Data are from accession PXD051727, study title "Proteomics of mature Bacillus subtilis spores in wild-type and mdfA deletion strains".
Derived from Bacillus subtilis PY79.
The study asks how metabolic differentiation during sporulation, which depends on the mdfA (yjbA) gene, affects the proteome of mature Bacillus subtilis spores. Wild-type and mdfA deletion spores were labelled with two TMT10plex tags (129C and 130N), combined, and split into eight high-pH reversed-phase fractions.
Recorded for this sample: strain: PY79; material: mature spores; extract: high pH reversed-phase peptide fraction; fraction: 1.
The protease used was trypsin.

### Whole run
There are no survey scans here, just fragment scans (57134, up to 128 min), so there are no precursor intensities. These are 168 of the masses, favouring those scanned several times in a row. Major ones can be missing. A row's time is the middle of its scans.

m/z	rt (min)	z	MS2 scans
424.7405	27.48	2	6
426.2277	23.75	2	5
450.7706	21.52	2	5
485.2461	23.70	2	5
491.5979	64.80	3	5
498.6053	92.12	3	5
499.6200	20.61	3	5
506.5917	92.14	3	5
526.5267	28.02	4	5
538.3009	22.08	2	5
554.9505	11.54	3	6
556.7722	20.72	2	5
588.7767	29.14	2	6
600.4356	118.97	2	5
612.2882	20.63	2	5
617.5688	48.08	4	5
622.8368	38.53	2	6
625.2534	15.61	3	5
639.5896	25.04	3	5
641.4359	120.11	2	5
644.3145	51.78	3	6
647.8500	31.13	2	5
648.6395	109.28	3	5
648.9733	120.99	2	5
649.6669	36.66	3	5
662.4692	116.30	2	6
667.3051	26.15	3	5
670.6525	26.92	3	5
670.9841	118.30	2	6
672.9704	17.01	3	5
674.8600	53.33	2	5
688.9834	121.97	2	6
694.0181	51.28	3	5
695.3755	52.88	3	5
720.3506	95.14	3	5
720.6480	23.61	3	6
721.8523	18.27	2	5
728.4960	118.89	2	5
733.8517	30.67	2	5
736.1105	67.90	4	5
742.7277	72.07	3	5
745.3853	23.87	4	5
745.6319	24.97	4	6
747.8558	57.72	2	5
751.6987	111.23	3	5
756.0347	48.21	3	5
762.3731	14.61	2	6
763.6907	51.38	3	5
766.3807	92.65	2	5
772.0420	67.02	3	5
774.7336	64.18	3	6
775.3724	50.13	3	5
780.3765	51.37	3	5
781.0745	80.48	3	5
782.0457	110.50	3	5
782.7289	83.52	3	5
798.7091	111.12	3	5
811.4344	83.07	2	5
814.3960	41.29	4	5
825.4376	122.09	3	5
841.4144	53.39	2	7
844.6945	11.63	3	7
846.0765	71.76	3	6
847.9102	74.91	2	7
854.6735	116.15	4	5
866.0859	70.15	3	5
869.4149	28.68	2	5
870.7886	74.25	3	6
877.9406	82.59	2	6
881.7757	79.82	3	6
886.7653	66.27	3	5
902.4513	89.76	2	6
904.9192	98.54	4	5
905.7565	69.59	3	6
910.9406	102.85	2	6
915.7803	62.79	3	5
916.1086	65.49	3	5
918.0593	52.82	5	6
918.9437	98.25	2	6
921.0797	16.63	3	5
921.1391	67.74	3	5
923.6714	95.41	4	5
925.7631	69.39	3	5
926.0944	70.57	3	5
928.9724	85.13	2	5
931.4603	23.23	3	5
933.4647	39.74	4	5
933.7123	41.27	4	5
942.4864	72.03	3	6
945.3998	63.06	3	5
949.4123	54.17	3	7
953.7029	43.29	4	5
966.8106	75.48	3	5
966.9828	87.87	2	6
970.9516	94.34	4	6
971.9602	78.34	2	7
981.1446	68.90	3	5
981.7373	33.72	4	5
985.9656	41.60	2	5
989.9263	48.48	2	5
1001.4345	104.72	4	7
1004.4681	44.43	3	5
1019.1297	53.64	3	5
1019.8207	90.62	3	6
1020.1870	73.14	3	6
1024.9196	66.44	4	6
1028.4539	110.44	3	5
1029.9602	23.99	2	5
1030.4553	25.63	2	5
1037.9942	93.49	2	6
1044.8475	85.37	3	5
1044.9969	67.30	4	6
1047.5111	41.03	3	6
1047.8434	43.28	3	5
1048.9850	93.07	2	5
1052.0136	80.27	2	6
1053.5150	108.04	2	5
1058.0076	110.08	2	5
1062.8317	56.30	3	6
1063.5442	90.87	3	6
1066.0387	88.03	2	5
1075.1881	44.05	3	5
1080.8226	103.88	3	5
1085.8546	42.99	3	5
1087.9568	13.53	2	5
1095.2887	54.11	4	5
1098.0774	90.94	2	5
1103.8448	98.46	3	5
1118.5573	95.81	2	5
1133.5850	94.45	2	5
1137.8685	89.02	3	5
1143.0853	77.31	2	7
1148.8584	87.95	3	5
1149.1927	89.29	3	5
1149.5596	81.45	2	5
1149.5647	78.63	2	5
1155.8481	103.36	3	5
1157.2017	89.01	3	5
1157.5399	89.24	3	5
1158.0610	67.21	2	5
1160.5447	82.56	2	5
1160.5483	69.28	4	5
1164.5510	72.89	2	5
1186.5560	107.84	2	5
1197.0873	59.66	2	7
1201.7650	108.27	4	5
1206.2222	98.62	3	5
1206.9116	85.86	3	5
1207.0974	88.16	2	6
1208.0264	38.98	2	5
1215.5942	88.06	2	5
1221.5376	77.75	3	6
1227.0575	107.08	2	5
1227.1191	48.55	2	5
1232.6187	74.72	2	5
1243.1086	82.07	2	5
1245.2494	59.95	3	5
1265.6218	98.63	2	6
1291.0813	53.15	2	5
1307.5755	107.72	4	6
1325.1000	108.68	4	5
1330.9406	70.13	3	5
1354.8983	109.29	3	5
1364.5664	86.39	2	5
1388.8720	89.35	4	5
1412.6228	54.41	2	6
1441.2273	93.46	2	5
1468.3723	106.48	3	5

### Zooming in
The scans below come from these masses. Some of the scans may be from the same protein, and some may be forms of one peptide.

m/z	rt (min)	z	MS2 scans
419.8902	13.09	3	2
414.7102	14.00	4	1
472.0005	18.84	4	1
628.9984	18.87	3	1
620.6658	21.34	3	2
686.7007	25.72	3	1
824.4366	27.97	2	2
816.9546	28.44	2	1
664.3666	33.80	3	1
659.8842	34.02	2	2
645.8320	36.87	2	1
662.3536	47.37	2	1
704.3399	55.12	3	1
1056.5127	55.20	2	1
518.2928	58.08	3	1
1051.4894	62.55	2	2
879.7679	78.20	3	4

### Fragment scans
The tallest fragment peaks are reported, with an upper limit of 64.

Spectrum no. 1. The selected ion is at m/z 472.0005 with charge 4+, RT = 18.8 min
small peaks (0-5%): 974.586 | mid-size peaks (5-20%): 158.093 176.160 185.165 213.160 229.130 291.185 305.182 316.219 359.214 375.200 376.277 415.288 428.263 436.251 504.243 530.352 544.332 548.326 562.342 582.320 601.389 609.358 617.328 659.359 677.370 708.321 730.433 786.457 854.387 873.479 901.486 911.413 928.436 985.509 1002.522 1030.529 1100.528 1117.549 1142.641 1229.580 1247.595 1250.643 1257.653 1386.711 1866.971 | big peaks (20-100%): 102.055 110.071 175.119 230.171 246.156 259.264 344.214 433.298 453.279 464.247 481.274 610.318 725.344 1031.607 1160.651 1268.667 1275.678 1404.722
Candidate: (tmt)-NHEDEGK(tmt)LEEAR [very high, 99%]
Fragment annotation:
  175.119 y1
  246.156 y2
  375.200 y3
  504.243 y4
  617.328 y5
  974.586 y6
  1031.607 y7
  1160.651 y8
  1275.678 y9
  1404.722 y10
  344.214 b1
  481.274 b2
  610.318 b3
  725.344 b4
  854.387 b5
  911.413 b6
  1268.667 b7
  158.093 y1-NH3
  229.130 y2-NH3
  1142.641 y8-H2O
  1386.711 y10-H2O
  464.247 b2-NH3
  708.321 b4-NH3
  316.219 a1
  453.279 a2
  582.320 a3
  415.288 GK(tmt) internal
  544.332 EGK(tmt) internal
  659.359 DEGK(tmt) internal
  102.055 imm(E)
  110.071 imm(H)
  230.171 cleaved tag

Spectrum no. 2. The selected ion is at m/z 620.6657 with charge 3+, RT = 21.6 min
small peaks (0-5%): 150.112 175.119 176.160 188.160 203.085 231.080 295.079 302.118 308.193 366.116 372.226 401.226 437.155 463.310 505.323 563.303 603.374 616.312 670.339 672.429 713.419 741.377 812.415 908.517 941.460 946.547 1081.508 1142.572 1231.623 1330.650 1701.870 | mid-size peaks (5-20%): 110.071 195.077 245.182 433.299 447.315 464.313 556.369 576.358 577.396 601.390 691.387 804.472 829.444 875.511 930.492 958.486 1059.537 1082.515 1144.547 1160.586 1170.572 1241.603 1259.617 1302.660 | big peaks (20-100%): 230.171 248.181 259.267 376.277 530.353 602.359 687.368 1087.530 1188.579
Candidate: (tmt)-GREDAAEETAAPGK(tmt) [very high, 99%]
Fragment annotation:
  376.277 y1
  433.299 y2
  530.353 y3
  601.390 y4
  672.429 y5
  687.368 b4
  829.444 b6
  958.486 b7
  1087.530 b8
  1188.579 b9
  1259.617 b10
  1330.650 b11
  670.339 b4-NH3
  741.377 b5-NH3
  812.415 b6-NH3
  941.460 b7-NH3
  1170.572 b9-H2O
  1241.603 b10-H2O
  930.492 a7
  1059.537 a8
  1160.586 a9
  1231.623 a10
  1302.660 a11
  230.171 cleaved tag

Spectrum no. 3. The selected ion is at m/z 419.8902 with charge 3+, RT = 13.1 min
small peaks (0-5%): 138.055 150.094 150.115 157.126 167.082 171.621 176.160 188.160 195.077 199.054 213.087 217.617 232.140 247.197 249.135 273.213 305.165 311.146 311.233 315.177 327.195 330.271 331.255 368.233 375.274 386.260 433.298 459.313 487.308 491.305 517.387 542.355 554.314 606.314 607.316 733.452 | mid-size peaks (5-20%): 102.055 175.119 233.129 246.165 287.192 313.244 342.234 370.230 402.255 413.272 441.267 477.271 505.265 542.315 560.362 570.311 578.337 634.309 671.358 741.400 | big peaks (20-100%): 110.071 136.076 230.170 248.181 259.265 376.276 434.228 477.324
Candidate: (tmt)-GM(ox)AEM(ox)TK(tmt) [very high, 99%]
Fragment annotation:
  376.276 y1
  477.324 y2
  287.192 b1
  434.228 b2
  505.265 b3
  634.309 b4
  459.313 y2-H2O
  560.362 y3-CH4SO
  370.230 b2-CH4SO
  441.267 b3-CH4SO
  570.311 b4-CH4SO
  477.271 a3
  606.314 a4
  102.055 imm(E)
  230.170 cleaved tag

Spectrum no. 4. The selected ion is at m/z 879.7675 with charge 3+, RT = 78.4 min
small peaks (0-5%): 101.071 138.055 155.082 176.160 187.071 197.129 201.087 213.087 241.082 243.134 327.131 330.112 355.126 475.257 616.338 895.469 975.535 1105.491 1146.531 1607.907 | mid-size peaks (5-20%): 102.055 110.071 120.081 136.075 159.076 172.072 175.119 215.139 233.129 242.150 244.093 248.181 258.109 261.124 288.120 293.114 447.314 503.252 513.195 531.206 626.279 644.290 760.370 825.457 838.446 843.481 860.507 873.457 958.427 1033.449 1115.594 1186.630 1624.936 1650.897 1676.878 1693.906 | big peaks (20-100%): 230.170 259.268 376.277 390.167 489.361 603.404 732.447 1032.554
Candidate: TGEAGDLPYEILQAM(ox)GDQENIK(tmt) [very high, 99%]
Fragment annotation:
  376.277 y1
  489.361 y2
  603.404 y3
  732.447 y4
  860.507 y5
  975.535 y6
  1032.554 y7
  159.076 b2
  288.120 b3
  531.206 b6
  644.290 b7
  1033.449 b10
  1146.531 b11
  843.481 y5-NH3
  1115.594 y8-CH4SO
  1186.630 y9-CH4SO
  513.195 b6-H2O
  626.279 b7-H2O
  244.093 AGD internal
  258.109 GEA internal
  390.167 PYE internal
  503.252 LPYE internal
  616.338 PYEIL internal
  101.071 imm(Q)
  102.055 imm(E)
  136.075 imm(Y)
  230.170 cleaved tag

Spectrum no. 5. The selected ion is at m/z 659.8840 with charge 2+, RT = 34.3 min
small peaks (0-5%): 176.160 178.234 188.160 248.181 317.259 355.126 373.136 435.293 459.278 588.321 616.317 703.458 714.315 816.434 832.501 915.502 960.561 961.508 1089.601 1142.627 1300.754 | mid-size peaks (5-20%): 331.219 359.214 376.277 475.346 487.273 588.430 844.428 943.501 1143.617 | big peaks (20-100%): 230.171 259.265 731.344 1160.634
Candidate: (tmt)-EQEDIVK(tmt) [very high, 99%]
Fragment annotation:
  376.277 y1
  475.346 y2
  588.430 y3
  703.458 y4
  832.501 y5
  960.561 y6
  359.214 b1
  487.273 b2
  616.317 b3
  731.344 b4
  844.428 b5
  943.501 b6
  714.315 b4-NH3
  331.219 a1
  459.278 a2
  588.321 a3
  816.434 a5
  915.502 a6
  355.126 QED-H2O internal
  373.136 QED internal
  230.171 cleaved tag

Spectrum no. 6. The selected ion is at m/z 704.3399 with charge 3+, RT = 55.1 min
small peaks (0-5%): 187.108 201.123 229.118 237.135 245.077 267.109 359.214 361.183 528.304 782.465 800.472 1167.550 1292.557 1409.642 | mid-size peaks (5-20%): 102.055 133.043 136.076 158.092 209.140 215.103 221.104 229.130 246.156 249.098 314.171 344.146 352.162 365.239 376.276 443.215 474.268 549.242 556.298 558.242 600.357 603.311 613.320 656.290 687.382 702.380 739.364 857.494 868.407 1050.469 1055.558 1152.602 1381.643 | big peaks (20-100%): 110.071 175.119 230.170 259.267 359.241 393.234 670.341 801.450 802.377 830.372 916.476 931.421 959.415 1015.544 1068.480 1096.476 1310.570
Candidate: (tmt)-YYGGC(cam)EHVDVVEDIAR [very high, 99%]
Fragment annotation:
  175.119 y1
  246.156 y2
  359.241 y3
  474.268 y4
  603.311 y5
  702.380 y6
  801.450 y7
  916.476 y8
  1015.544 y9
  1152.602 y10
  393.234 b1
  556.298 b2
  613.320 b3
  670.341 b4
  830.372 b5
  959.415 b6
  1096.476 b7
  1310.570 b9
  1409.642 b10
  158.092 y1-NH3
  229.130 y2-NH3
  1292.557 b9-H2O
  365.239 a1
  528.304 a2
  802.377 a5
  931.421 a6
  1068.480 a7
  1381.643 a10
  187.108 VD-CO internal
  201.123 VE-CO internal
  209.140 HV-CO internal
  215.103 VD internal
  229.118 VE internal
  237.135 HV internal
  245.077 ED internal
  249.098 EH-H2O internal
  267.109 EH internal
  314.171 VDV internal
  344.146 VED internal
  352.162 HVD internal
  443.215 DVVE internal
  102.055 imm(E)
  110.071 imm(H)
  133.043 imm(C(cam))
  136.076 imm(Y)
  230.170 cleaved tag

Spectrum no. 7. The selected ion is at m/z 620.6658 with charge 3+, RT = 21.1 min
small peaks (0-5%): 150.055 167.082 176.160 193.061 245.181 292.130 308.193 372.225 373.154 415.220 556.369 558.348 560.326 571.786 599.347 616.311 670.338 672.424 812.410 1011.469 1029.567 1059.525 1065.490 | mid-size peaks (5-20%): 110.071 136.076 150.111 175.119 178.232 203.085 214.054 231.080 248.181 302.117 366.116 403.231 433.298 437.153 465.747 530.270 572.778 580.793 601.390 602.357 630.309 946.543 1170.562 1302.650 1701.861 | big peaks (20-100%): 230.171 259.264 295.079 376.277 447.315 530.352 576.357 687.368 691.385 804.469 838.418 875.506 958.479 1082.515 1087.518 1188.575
Same precursor as scan 2. Recurring here: that scan's b7, b8, b9, y1, y2, y3, y4 and y5.
Candidate: (tmt)-GREDAAEETAAPGK(tmt) [very high, 99%]
Fragment annotation:
  376.277 y1
  433.298 y2
  530.352 y3
  601.390 y4
  672.424 y5
  687.368 b4
  415.220 b6++
  958.479 b7
  1087.518 b8
  1188.575 b9
  630.309 b10++
  670.338 b4-NH3
  812.410 b6-NH3
  1170.562 b9-H2O
  1059.525 a8
  230.171 cleaved tag

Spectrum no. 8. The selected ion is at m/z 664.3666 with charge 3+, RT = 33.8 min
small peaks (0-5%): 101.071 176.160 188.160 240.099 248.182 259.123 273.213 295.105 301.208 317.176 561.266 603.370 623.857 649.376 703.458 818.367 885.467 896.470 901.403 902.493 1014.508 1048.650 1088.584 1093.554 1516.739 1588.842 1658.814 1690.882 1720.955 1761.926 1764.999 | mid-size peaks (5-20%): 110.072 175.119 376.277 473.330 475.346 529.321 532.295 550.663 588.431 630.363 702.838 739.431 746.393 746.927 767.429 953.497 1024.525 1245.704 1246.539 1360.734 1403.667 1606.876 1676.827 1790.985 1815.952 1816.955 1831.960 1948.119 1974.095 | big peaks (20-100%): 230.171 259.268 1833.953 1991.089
Relative to scan 5, this peptide measures about 672.32 Da heavier. Recurring here: scan 5's y1, y2, y3 and y4. Moved by the same mass: that scan's b4 to 1403.667 (b11 here), b5 to 1516.739 (b12 here).
Candidate: (tmt)-ASGSVN(deam)REQEDIVK(tmt) [very high, 99%]
Fragment annotation:
  376.277 y1
  475.346 y2
  588.431 y3
  703.458 y4
  1245.704 y8
  1360.734 y9
  1690.882 y13
  301.208 b1
  532.295 b4
  746.393 b6
  902.493 b7
  1403.667 b11
  1516.739 b12
  885.467 b7-NH3
  1014.508 b8-NH3
  273.213 a1
  1991.089 precursor
  101.071 imm(Q)
  230.171 cleaved tag

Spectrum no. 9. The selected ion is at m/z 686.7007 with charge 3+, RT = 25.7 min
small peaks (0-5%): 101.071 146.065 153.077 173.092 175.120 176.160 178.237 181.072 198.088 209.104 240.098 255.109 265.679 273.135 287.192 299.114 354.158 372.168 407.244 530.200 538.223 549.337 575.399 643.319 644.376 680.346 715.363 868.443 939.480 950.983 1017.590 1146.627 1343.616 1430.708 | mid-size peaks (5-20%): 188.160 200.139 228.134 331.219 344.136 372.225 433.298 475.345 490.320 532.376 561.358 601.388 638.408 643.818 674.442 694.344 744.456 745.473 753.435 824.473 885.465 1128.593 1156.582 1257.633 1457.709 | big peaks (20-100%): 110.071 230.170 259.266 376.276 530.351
Compared with scan 7, the neutral mass is about 198.10 Da heavier. The peaks in common include scan 7's y1, y2, y3 and y4. Moved by the same mass: scan 7's b4 to 885.465 (b6 here), b7 to 1156.582 (b9 here).
Candidate: (tmt)-TPGREDAAEETAAPGK(tmt) [very high, 99%]
Fragment annotation:
  376.276 y1
  433.298 y2
  530.351 y3
  265.679 y3++
  601.388 y4
  331.219 b1
  885.465 b6
  1156.582 b9
  643.319 b10++
  1457.709 b12
  868.443 b6-NH3
  939.480 b7-NH3
  1128.593 a9
  230.170 cleaved tag

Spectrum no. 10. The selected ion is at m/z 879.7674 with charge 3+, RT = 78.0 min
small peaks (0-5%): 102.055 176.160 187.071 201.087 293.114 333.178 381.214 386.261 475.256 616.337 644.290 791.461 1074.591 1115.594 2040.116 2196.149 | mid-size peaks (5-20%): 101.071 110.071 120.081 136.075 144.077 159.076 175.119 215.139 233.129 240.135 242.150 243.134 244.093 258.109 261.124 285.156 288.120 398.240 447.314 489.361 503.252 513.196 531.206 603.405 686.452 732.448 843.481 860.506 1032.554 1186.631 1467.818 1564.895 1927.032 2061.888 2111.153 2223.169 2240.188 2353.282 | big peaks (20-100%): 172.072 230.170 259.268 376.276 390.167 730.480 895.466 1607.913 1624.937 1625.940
Same precursor as scan 4 and at about the same time. Shared peaks include scan 4's b6, b7, y1, y2, y3, y4, y5 and y7.
Candidate: TGEAGDLPYEILQAM(ox)GDQENIK(tmt) [high, 90%]
Fragment annotation:
  376.276 y1
  489.361 y2
  603.405 y3
  732.448 y4
  860.506 y5
  1032.554 y7
  159.076 b2
  288.120 b3
  531.206 b6
  644.290 b7
  843.481 y5-NH3
  1115.594 y8-CH4SO
  1186.631 y9-CH4SO
  513.196 b6-H2O
  244.093 AGD internal
  258.109 GEA internal
  390.167 PYE internal
  503.252 LPYE internal
  616.337 PYEIL internal
  101.071 imm(Q)
  102.055 imm(E)
  136.075 imm(Y)
  230.170 cleaved tag

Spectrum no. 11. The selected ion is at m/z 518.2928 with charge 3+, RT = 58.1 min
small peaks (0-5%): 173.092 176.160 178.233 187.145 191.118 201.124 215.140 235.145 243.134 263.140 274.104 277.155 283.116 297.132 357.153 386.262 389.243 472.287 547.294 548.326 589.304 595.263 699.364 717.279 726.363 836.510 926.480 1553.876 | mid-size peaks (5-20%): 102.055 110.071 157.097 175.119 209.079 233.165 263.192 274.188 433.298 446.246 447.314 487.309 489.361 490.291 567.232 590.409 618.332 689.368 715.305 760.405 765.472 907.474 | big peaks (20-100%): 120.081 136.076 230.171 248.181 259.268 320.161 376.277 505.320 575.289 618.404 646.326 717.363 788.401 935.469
Candidate: (tmt)-TDEAAAFIEK(tmt) [very high, 99%]
Fragment annotation:
  376.277 y1
  505.320 y2
  618.404 y3
  765.472 y4
  836.510 y5
  446.246 b2
  575.289 b3
  646.326 b4
  717.363 b5
  788.401 b6
  935.469 b7
  487.309 y2-H2O
  547.294 a3
  618.332 a4
  689.368 a5
  760.405 a6
  907.474 a7
  215.140 IE-CO internal
  243.134 IE internal
  102.055 imm(E)
  120.081 imm(F)
  230.171 cleaved tag

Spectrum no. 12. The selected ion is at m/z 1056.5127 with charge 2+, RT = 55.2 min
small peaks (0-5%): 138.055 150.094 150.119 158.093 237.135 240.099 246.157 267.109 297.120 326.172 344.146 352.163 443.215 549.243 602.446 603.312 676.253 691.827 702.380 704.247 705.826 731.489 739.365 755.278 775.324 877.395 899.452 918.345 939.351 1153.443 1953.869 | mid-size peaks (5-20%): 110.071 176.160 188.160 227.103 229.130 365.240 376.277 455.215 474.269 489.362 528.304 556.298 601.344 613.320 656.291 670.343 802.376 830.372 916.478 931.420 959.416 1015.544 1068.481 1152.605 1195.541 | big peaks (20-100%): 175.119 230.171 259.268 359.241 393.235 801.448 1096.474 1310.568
Candidate: (tmt)-YYGGC(cam)EHVDVVEDIAR selected as M+1 [very high, 99%]
Fragment annotation:
  175.119 y1
  246.157 y2
  359.241 y3
  474.269 y4
  603.312 y5
  702.380 y6
  801.448 y7
  916.478 y8
  1015.544 y9
  1152.605 y10
  393.235 b1
  556.298 b2
  613.320 b3
  670.343 b4
  830.372 b5
  959.416 b6
  1096.474 b7
  1195.541 b8
  1310.568 b9
  158.093 y1-NH3
  229.130 y2-NH3
  899.452 y8-NH3
  365.240 a1
  528.304 a2
  802.376 a5
  931.420 a6
  1068.481 a7
  237.135 HV internal
  267.109 EH internal
  344.146 VED internal
  352.163 HVD internal
  443.215 DVVE internal
  110.071 imm(H)
  230.171 cleaved tag

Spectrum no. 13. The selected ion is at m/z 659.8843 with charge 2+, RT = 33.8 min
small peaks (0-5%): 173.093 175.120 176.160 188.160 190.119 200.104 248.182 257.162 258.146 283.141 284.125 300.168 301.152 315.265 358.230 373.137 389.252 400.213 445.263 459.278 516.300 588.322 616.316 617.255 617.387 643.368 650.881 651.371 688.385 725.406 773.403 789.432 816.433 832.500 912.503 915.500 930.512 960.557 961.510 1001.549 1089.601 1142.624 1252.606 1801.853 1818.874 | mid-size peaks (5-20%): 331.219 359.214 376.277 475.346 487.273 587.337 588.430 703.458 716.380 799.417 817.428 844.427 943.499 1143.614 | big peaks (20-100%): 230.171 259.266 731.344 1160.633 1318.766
Same precursor as scan 5. Shared peaks include that scan's b5, b6, y1, y2, y3, y4, y5 and y6.
Candidate: (tmt)-EQEDIVK(tmt) [very high, 99%]
Fragment annotation:
  376.277 y1
  475.346 y2
  588.430 y3
  703.458 y4
  832.500 y5
  960.557 y6
  359.214 b1
  487.273 b2
  616.316 b3
  731.344 b4
  844.427 b5
  943.499 b6
  331.219 a1
  459.278 a2
  588.322 a3
  816.433 a5
  915.500 a6
  650.881 precursor-H2O++
  651.371 precursor-NH3++
  1318.766 precursor
  373.137 QED internal
  230.171 cleaved tag

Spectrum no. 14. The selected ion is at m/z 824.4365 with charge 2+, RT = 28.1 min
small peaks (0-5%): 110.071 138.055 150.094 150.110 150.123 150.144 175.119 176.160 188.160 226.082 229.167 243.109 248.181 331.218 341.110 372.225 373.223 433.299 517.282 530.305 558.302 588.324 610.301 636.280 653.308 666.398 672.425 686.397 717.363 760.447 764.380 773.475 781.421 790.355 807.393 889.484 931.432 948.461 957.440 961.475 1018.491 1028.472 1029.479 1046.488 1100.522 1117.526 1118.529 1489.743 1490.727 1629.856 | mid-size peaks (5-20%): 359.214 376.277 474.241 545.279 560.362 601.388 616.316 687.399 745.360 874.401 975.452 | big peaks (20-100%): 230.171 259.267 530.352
Candidate: (tmt)-EDAAEETAAPGK(tmt) selected as M+1 [very high, 99%]
Fragment annotation:
  376.277 y1
  433.299 y2
  530.352 y3
  601.388 y4
  672.425 y5
  773.475 y6
  359.214 b1
  474.241 b2
  545.279 b3
  616.316 b4
  745.360 b5
  874.401 b6
  975.452 b7
  1046.488 b8
  1117.526 b9
  957.440 b7-H2O
  1028.472 b8-H2O
  331.218 a1
  517.282 a3
  588.324 a4
  717.363 a5
  1018.491 a8
  230.171 cleaved tag
  1029.479 b8-H2O isotope
  1118.529 b9 isotope

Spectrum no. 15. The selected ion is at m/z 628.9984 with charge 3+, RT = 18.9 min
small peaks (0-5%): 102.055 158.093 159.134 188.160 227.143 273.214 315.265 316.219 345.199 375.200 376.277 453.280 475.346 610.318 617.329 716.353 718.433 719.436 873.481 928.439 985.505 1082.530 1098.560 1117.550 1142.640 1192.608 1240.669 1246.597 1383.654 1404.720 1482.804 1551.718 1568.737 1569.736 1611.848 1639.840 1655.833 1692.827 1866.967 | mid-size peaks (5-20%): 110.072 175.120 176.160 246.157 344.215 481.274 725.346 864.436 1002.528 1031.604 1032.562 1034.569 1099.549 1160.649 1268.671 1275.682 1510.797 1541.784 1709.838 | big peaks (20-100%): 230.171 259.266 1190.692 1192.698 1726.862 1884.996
Same neutral mass as scan 1, at another charge and at about the same time. Shared peaks include that scan's y1, y2, y3, y5, y7, y8, y9 and y10.
Candidate: (tmt)-NHEDEGK(tmt)LEEAR [very high, 99%]
Fragment annotation:
  175.120 y1
  246.157 y2
  375.200 y3
  617.329 y5
  1031.604 y7
  1160.649 y8
  1275.682 y9
  1404.720 y10
  1541.784 y11
  344.215 b1
  481.274 b2
  610.318 b3
  725.346 b4
  1268.671 b7
  1510.797 b9
  1639.840 b10
  158.093 y1-NH3
  1142.640 y8-H2O
  316.219 a1
  453.280 a2
  1240.669 a7
  1482.804 a9
  1611.848 a10
  1884.996 precursor
  102.055 imm(E)
  110.072 imm(H)
  230.171 cleaved tag

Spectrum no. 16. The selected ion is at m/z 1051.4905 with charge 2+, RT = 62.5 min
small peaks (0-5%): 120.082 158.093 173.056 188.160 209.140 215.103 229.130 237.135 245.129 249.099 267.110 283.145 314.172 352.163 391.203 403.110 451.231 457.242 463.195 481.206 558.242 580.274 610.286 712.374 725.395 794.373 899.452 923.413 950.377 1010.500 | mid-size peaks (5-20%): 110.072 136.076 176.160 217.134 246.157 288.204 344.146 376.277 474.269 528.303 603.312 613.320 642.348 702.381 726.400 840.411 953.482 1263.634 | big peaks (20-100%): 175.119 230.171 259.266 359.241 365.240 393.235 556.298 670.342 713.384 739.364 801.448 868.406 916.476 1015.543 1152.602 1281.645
Relative to scan 6, this peptide measures about 9.03 Da lighter. Shared peaks include that scan's y3, y4, y5, y6, y7, y8, y9 and y10. Moved by the same mass: that scan's b6 to 950.377.
Candidate: (tmt)-YYGGC(triox)EHVDVVEDIAR [high, 90%]
Fragment annotation:
  175.119 y1
  246.157 y2
  359.241 y3
  474.269 y4
  603.312 y5
  702.381 y6
  801.448 y7
  916.476 y8
  1015.543 y9
  1152.602 y10
  1281.645 y11
  393.235 b1
  556.298 b2
  613.320 b3
  670.342 b4
  950.377 b6
  158.093 y1-NH3
  229.130 y2-NH3
  457.242 y4-NH3
  899.452 y8-NH3
  1263.634 y11-H2O
  365.240 a1
  528.303 a2
  642.348 a4
  209.140 HV-CO internal
  215.103 VD internal
  237.135 HV internal
  249.099 EH-H2O internal
  267.110 EH internal
  314.172 VDV internal
  344.146 VED internal
  352.163 HVD internal
  451.231 HVDV internal
  481.206 EHVD internal
  110.072 imm(H)
  136.076 imm(Y)
  230.171 cleaved tag

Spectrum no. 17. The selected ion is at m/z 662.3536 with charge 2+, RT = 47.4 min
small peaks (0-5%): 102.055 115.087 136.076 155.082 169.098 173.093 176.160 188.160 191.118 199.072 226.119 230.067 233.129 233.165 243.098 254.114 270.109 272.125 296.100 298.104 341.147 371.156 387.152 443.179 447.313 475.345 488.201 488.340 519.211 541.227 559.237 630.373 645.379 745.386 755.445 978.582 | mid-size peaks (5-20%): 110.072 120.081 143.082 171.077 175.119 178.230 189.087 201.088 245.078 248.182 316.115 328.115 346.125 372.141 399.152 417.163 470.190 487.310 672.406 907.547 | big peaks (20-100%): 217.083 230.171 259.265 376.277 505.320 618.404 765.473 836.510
Against scan 11, this peptide measures about 229.16 Da lighter. The peaks in common include that scan's y1, y2, y3, y4 and y5. Moved by the same mass: scan 11's b2 to 217.083, b3 to 346.125, b4 to 417.163, b5 to 488.201, b6 to 559.237.
Candidate: TDEAAAFIEK(tmt) [very high, 99%]
Fragment annotation:
  376.277 y1
  505.320 y2
  618.404 y3
  765.473 y4
  836.510 y5
  907.547 y6
  978.582 y7
  217.083 b2
  346.125 b3
  417.163 b4
  488.201 b5
  559.237 b6
  487.310 y2-H2O
  199.072 b2-H2O
  328.115 b3-H2O
  399.152 b4-H2O
  470.190 b5-H2O
  541.227 b6-H2O
  189.087 a2
  115.087 AA-CO internal
  143.082 AA internal
  173.093 EA-CO internal
  201.088 EA internal
  245.078 DE internal
  254.114 EAA-H2O internal
  272.125 EAA internal
  298.104 DEA-H2O internal
  316.115 DEA internal
  387.152 DEAA internal
  102.055 imm(E)
  120.081 imm(F)
  230.171 cleaved tag

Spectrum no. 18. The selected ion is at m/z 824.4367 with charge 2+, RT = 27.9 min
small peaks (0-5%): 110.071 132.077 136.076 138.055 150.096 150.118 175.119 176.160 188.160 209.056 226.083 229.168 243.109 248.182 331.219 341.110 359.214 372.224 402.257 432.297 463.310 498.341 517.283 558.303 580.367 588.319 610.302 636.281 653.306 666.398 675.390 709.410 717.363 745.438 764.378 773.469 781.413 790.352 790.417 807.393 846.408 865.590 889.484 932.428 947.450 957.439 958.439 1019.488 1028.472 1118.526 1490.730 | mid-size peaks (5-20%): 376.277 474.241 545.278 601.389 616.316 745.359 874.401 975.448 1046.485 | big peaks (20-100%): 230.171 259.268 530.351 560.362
Candidate: (tmt)-EDAAEETAAPGK(tmt) selected as M+1 [very high, 99%]
Fragment annotation:
  376.277 y1
  530.351 y3
  601.389 y4
  773.469 y6
  359.214 b1
  474.241 b2
  545.278 b3
  616.316 b4
  745.359 b5
  874.401 b6
  975.448 b7
  1046.485 b8
  957.439 b7-H2O
  1028.472 b8-H2O
  331.219 a1
  517.283 a3
  588.319 a4
  717.363 a5
  846.408 a6
  947.450 a7
  230.171 cleaved tag
  958.439 b7-H2O isotope

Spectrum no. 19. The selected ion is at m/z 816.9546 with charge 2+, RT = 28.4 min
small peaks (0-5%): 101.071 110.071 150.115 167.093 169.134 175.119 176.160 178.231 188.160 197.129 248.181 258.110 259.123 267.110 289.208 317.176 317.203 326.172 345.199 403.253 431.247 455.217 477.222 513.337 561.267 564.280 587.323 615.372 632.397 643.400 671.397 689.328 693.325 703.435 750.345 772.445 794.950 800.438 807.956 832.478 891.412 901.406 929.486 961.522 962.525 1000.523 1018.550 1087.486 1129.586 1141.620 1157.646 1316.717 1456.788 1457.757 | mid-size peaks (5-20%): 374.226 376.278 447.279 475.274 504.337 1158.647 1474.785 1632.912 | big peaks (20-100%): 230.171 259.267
Candidate: (tmt)-SGTPVEEAQQK(tmt) selected as M+1 [very high, 99%]
Fragment annotation:
  376.278 y1
  504.337 y2
  632.397 y3
  703.435 y4
  832.478 y5
  961.522 y6
  1157.646 y8
  317.203 b1
  374.226 b2
  475.274 b3
  671.397 b5
  800.438 b6
  929.486 b7
  1000.523 b8
  615.372 y3-NH3
  289.208 a1
  447.279 a3
  643.400 a5
  772.445 a6
  326.172 PVE internal
  455.217 PVEE internal
  101.071 imm(Q)
  230.171 cleaved tag
  962.525 y6 isotope
  1158.647 y8 isotope

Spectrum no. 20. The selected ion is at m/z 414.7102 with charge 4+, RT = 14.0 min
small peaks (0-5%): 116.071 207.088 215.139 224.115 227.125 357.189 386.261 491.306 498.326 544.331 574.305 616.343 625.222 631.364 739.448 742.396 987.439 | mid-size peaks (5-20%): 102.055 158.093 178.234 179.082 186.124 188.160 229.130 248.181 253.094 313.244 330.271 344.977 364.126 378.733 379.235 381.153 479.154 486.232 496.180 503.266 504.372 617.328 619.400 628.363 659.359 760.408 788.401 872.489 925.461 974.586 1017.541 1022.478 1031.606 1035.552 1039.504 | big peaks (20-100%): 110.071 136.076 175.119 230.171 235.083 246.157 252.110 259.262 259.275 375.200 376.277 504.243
Relative to scan 1, the neutral mass is about 229.16 Da lighter. The peaks in common include that scan's y1, y2, y3, y4, y5, y6 and y7. Moved by the same mass: scan 1's b2 to 252.110, b3 to 381.153, b4 to 496.180, b5 to 625.222, b7 to 1039.504.
Candidate: NHEDEGK(tmt)LEEAR [very high, 99%]
Fragment annotation:
  175.119 y1
  246.157 y2
  375.200 y3
  504.243 y4
  617.328 y5
  974.586 y6
  1031.606 y7
  252.110 b2
  381.153 b3
  496.180 b4
  625.222 b5
  1039.504 b7
  158.093 y1-NH3
  229.130 y2-NH3
  357.189 y3-H2O
  486.232 y4-H2O
  235.083 b2-NH3
  364.126 b3-NH3
  479.154 b4-NH3
  1022.478 b7-NH3
  224.115 a2
  544.331 EGK(tmt) internal
  659.359 DEGK(tmt) internal
  102.055 imm(E)
  110.071 imm(H)
  230.171 cleaved tag

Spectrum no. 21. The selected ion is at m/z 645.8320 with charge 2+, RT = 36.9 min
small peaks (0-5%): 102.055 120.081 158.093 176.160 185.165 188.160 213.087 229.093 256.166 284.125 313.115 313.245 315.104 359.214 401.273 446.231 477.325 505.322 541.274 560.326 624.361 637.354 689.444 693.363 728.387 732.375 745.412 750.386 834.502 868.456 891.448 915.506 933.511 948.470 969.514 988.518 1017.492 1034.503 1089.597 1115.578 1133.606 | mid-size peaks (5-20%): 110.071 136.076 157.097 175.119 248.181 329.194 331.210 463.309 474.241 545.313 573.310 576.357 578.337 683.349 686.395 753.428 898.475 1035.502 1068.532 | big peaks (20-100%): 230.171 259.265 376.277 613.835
Candidate: (tmt)-EDVLPDAM(ox)R [very high, 99%]
Fragment annotation:
  175.119 y1
  359.214 b1
  474.241 b2
  573.310 b3
  686.395 b4
  898.475 b6
  969.514 b7
  158.093 y1-NH3
  329.194 y3-CH4SO
  541.274 y5-CH4SO
  753.428 y7-CH4SO
  868.456 y8-CH4SO
  545.313 a3
  613.835 precursor-CH4SO++
  102.055 imm(E)
  230.171 cleaved tag

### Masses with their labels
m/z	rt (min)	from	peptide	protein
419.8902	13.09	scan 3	(tmt)-GM(ox)AEM(ox)TK(tmt)	yvrD
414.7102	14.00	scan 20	NHEDEGK(tmt)LEEAR	glyA
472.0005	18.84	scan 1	(tmt)-NHEDEGK(tmt)LEEAR	glyA
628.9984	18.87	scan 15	(tmt)-NHEDEGK(tmt)LEEAR	glyA
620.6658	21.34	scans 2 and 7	(tmt)-GREDAAEETAAPGK(tmt)	ptsG
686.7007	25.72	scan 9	(tmt)-TPGREDAAEETAAPGK(tmt)	ptsG
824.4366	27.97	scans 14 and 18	(tmt)-EDAAEETAAPGK(tmt) selected as M+1	ptsG
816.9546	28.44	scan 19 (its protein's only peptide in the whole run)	(tmt)-SGTPVEEAQQK(tmt) selected as M+1	cdaA (rests on one peptide)
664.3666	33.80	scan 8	(tmt)-ASGSVN(deam)REQEDIVK(tmt)	ptsG
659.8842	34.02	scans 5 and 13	(tmt)-EQEDIVK(tmt)	ptsG
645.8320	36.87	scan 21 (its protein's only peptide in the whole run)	(tmt)-EDVLPDAM(ox)R	yszB (rests on one peptide)
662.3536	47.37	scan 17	TDEAAAFIEK(tmt)	yvrD
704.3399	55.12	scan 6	(tmt)-YYGGC(cam)EHVDVVEDIAR	glyA
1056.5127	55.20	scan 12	(tmt)-YYGGC(cam)EHVDVVEDIAR selected as M+1	glyA
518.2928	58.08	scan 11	(tmt)-TDEAAAFIEK(tmt)	yvrD
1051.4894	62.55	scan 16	(tmt)-YYGGC(triox)EHVDVVEDIAR	glyA
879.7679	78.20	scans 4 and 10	TGEAGDLPYEILQAM(ox)GDQENIK(tmt)	ptsG

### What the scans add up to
- Scans 1, 6, 12, 15, 16 and 20: 2 peptides of Serine hydroxymethyltransferase (glyA, P39148). These scans cover residues 60-75 and 386-397 of its 415 residues.
- Scans 2, 4, 5, 7, 8, 9, 10, 13, 14 and 18: 6 peptides of PTS system glucose-specific EIICBA component (ptsG, P20166). These scans cover residues 419-456 and 683-696 of its 699 residues.
- Scans 3, 11 and 17: 2 peptides of Uncharacterized oxidoreductase YvrD (yvrD, O34782). These scans cover residues 67-76 and 167-173 of its 263 residues.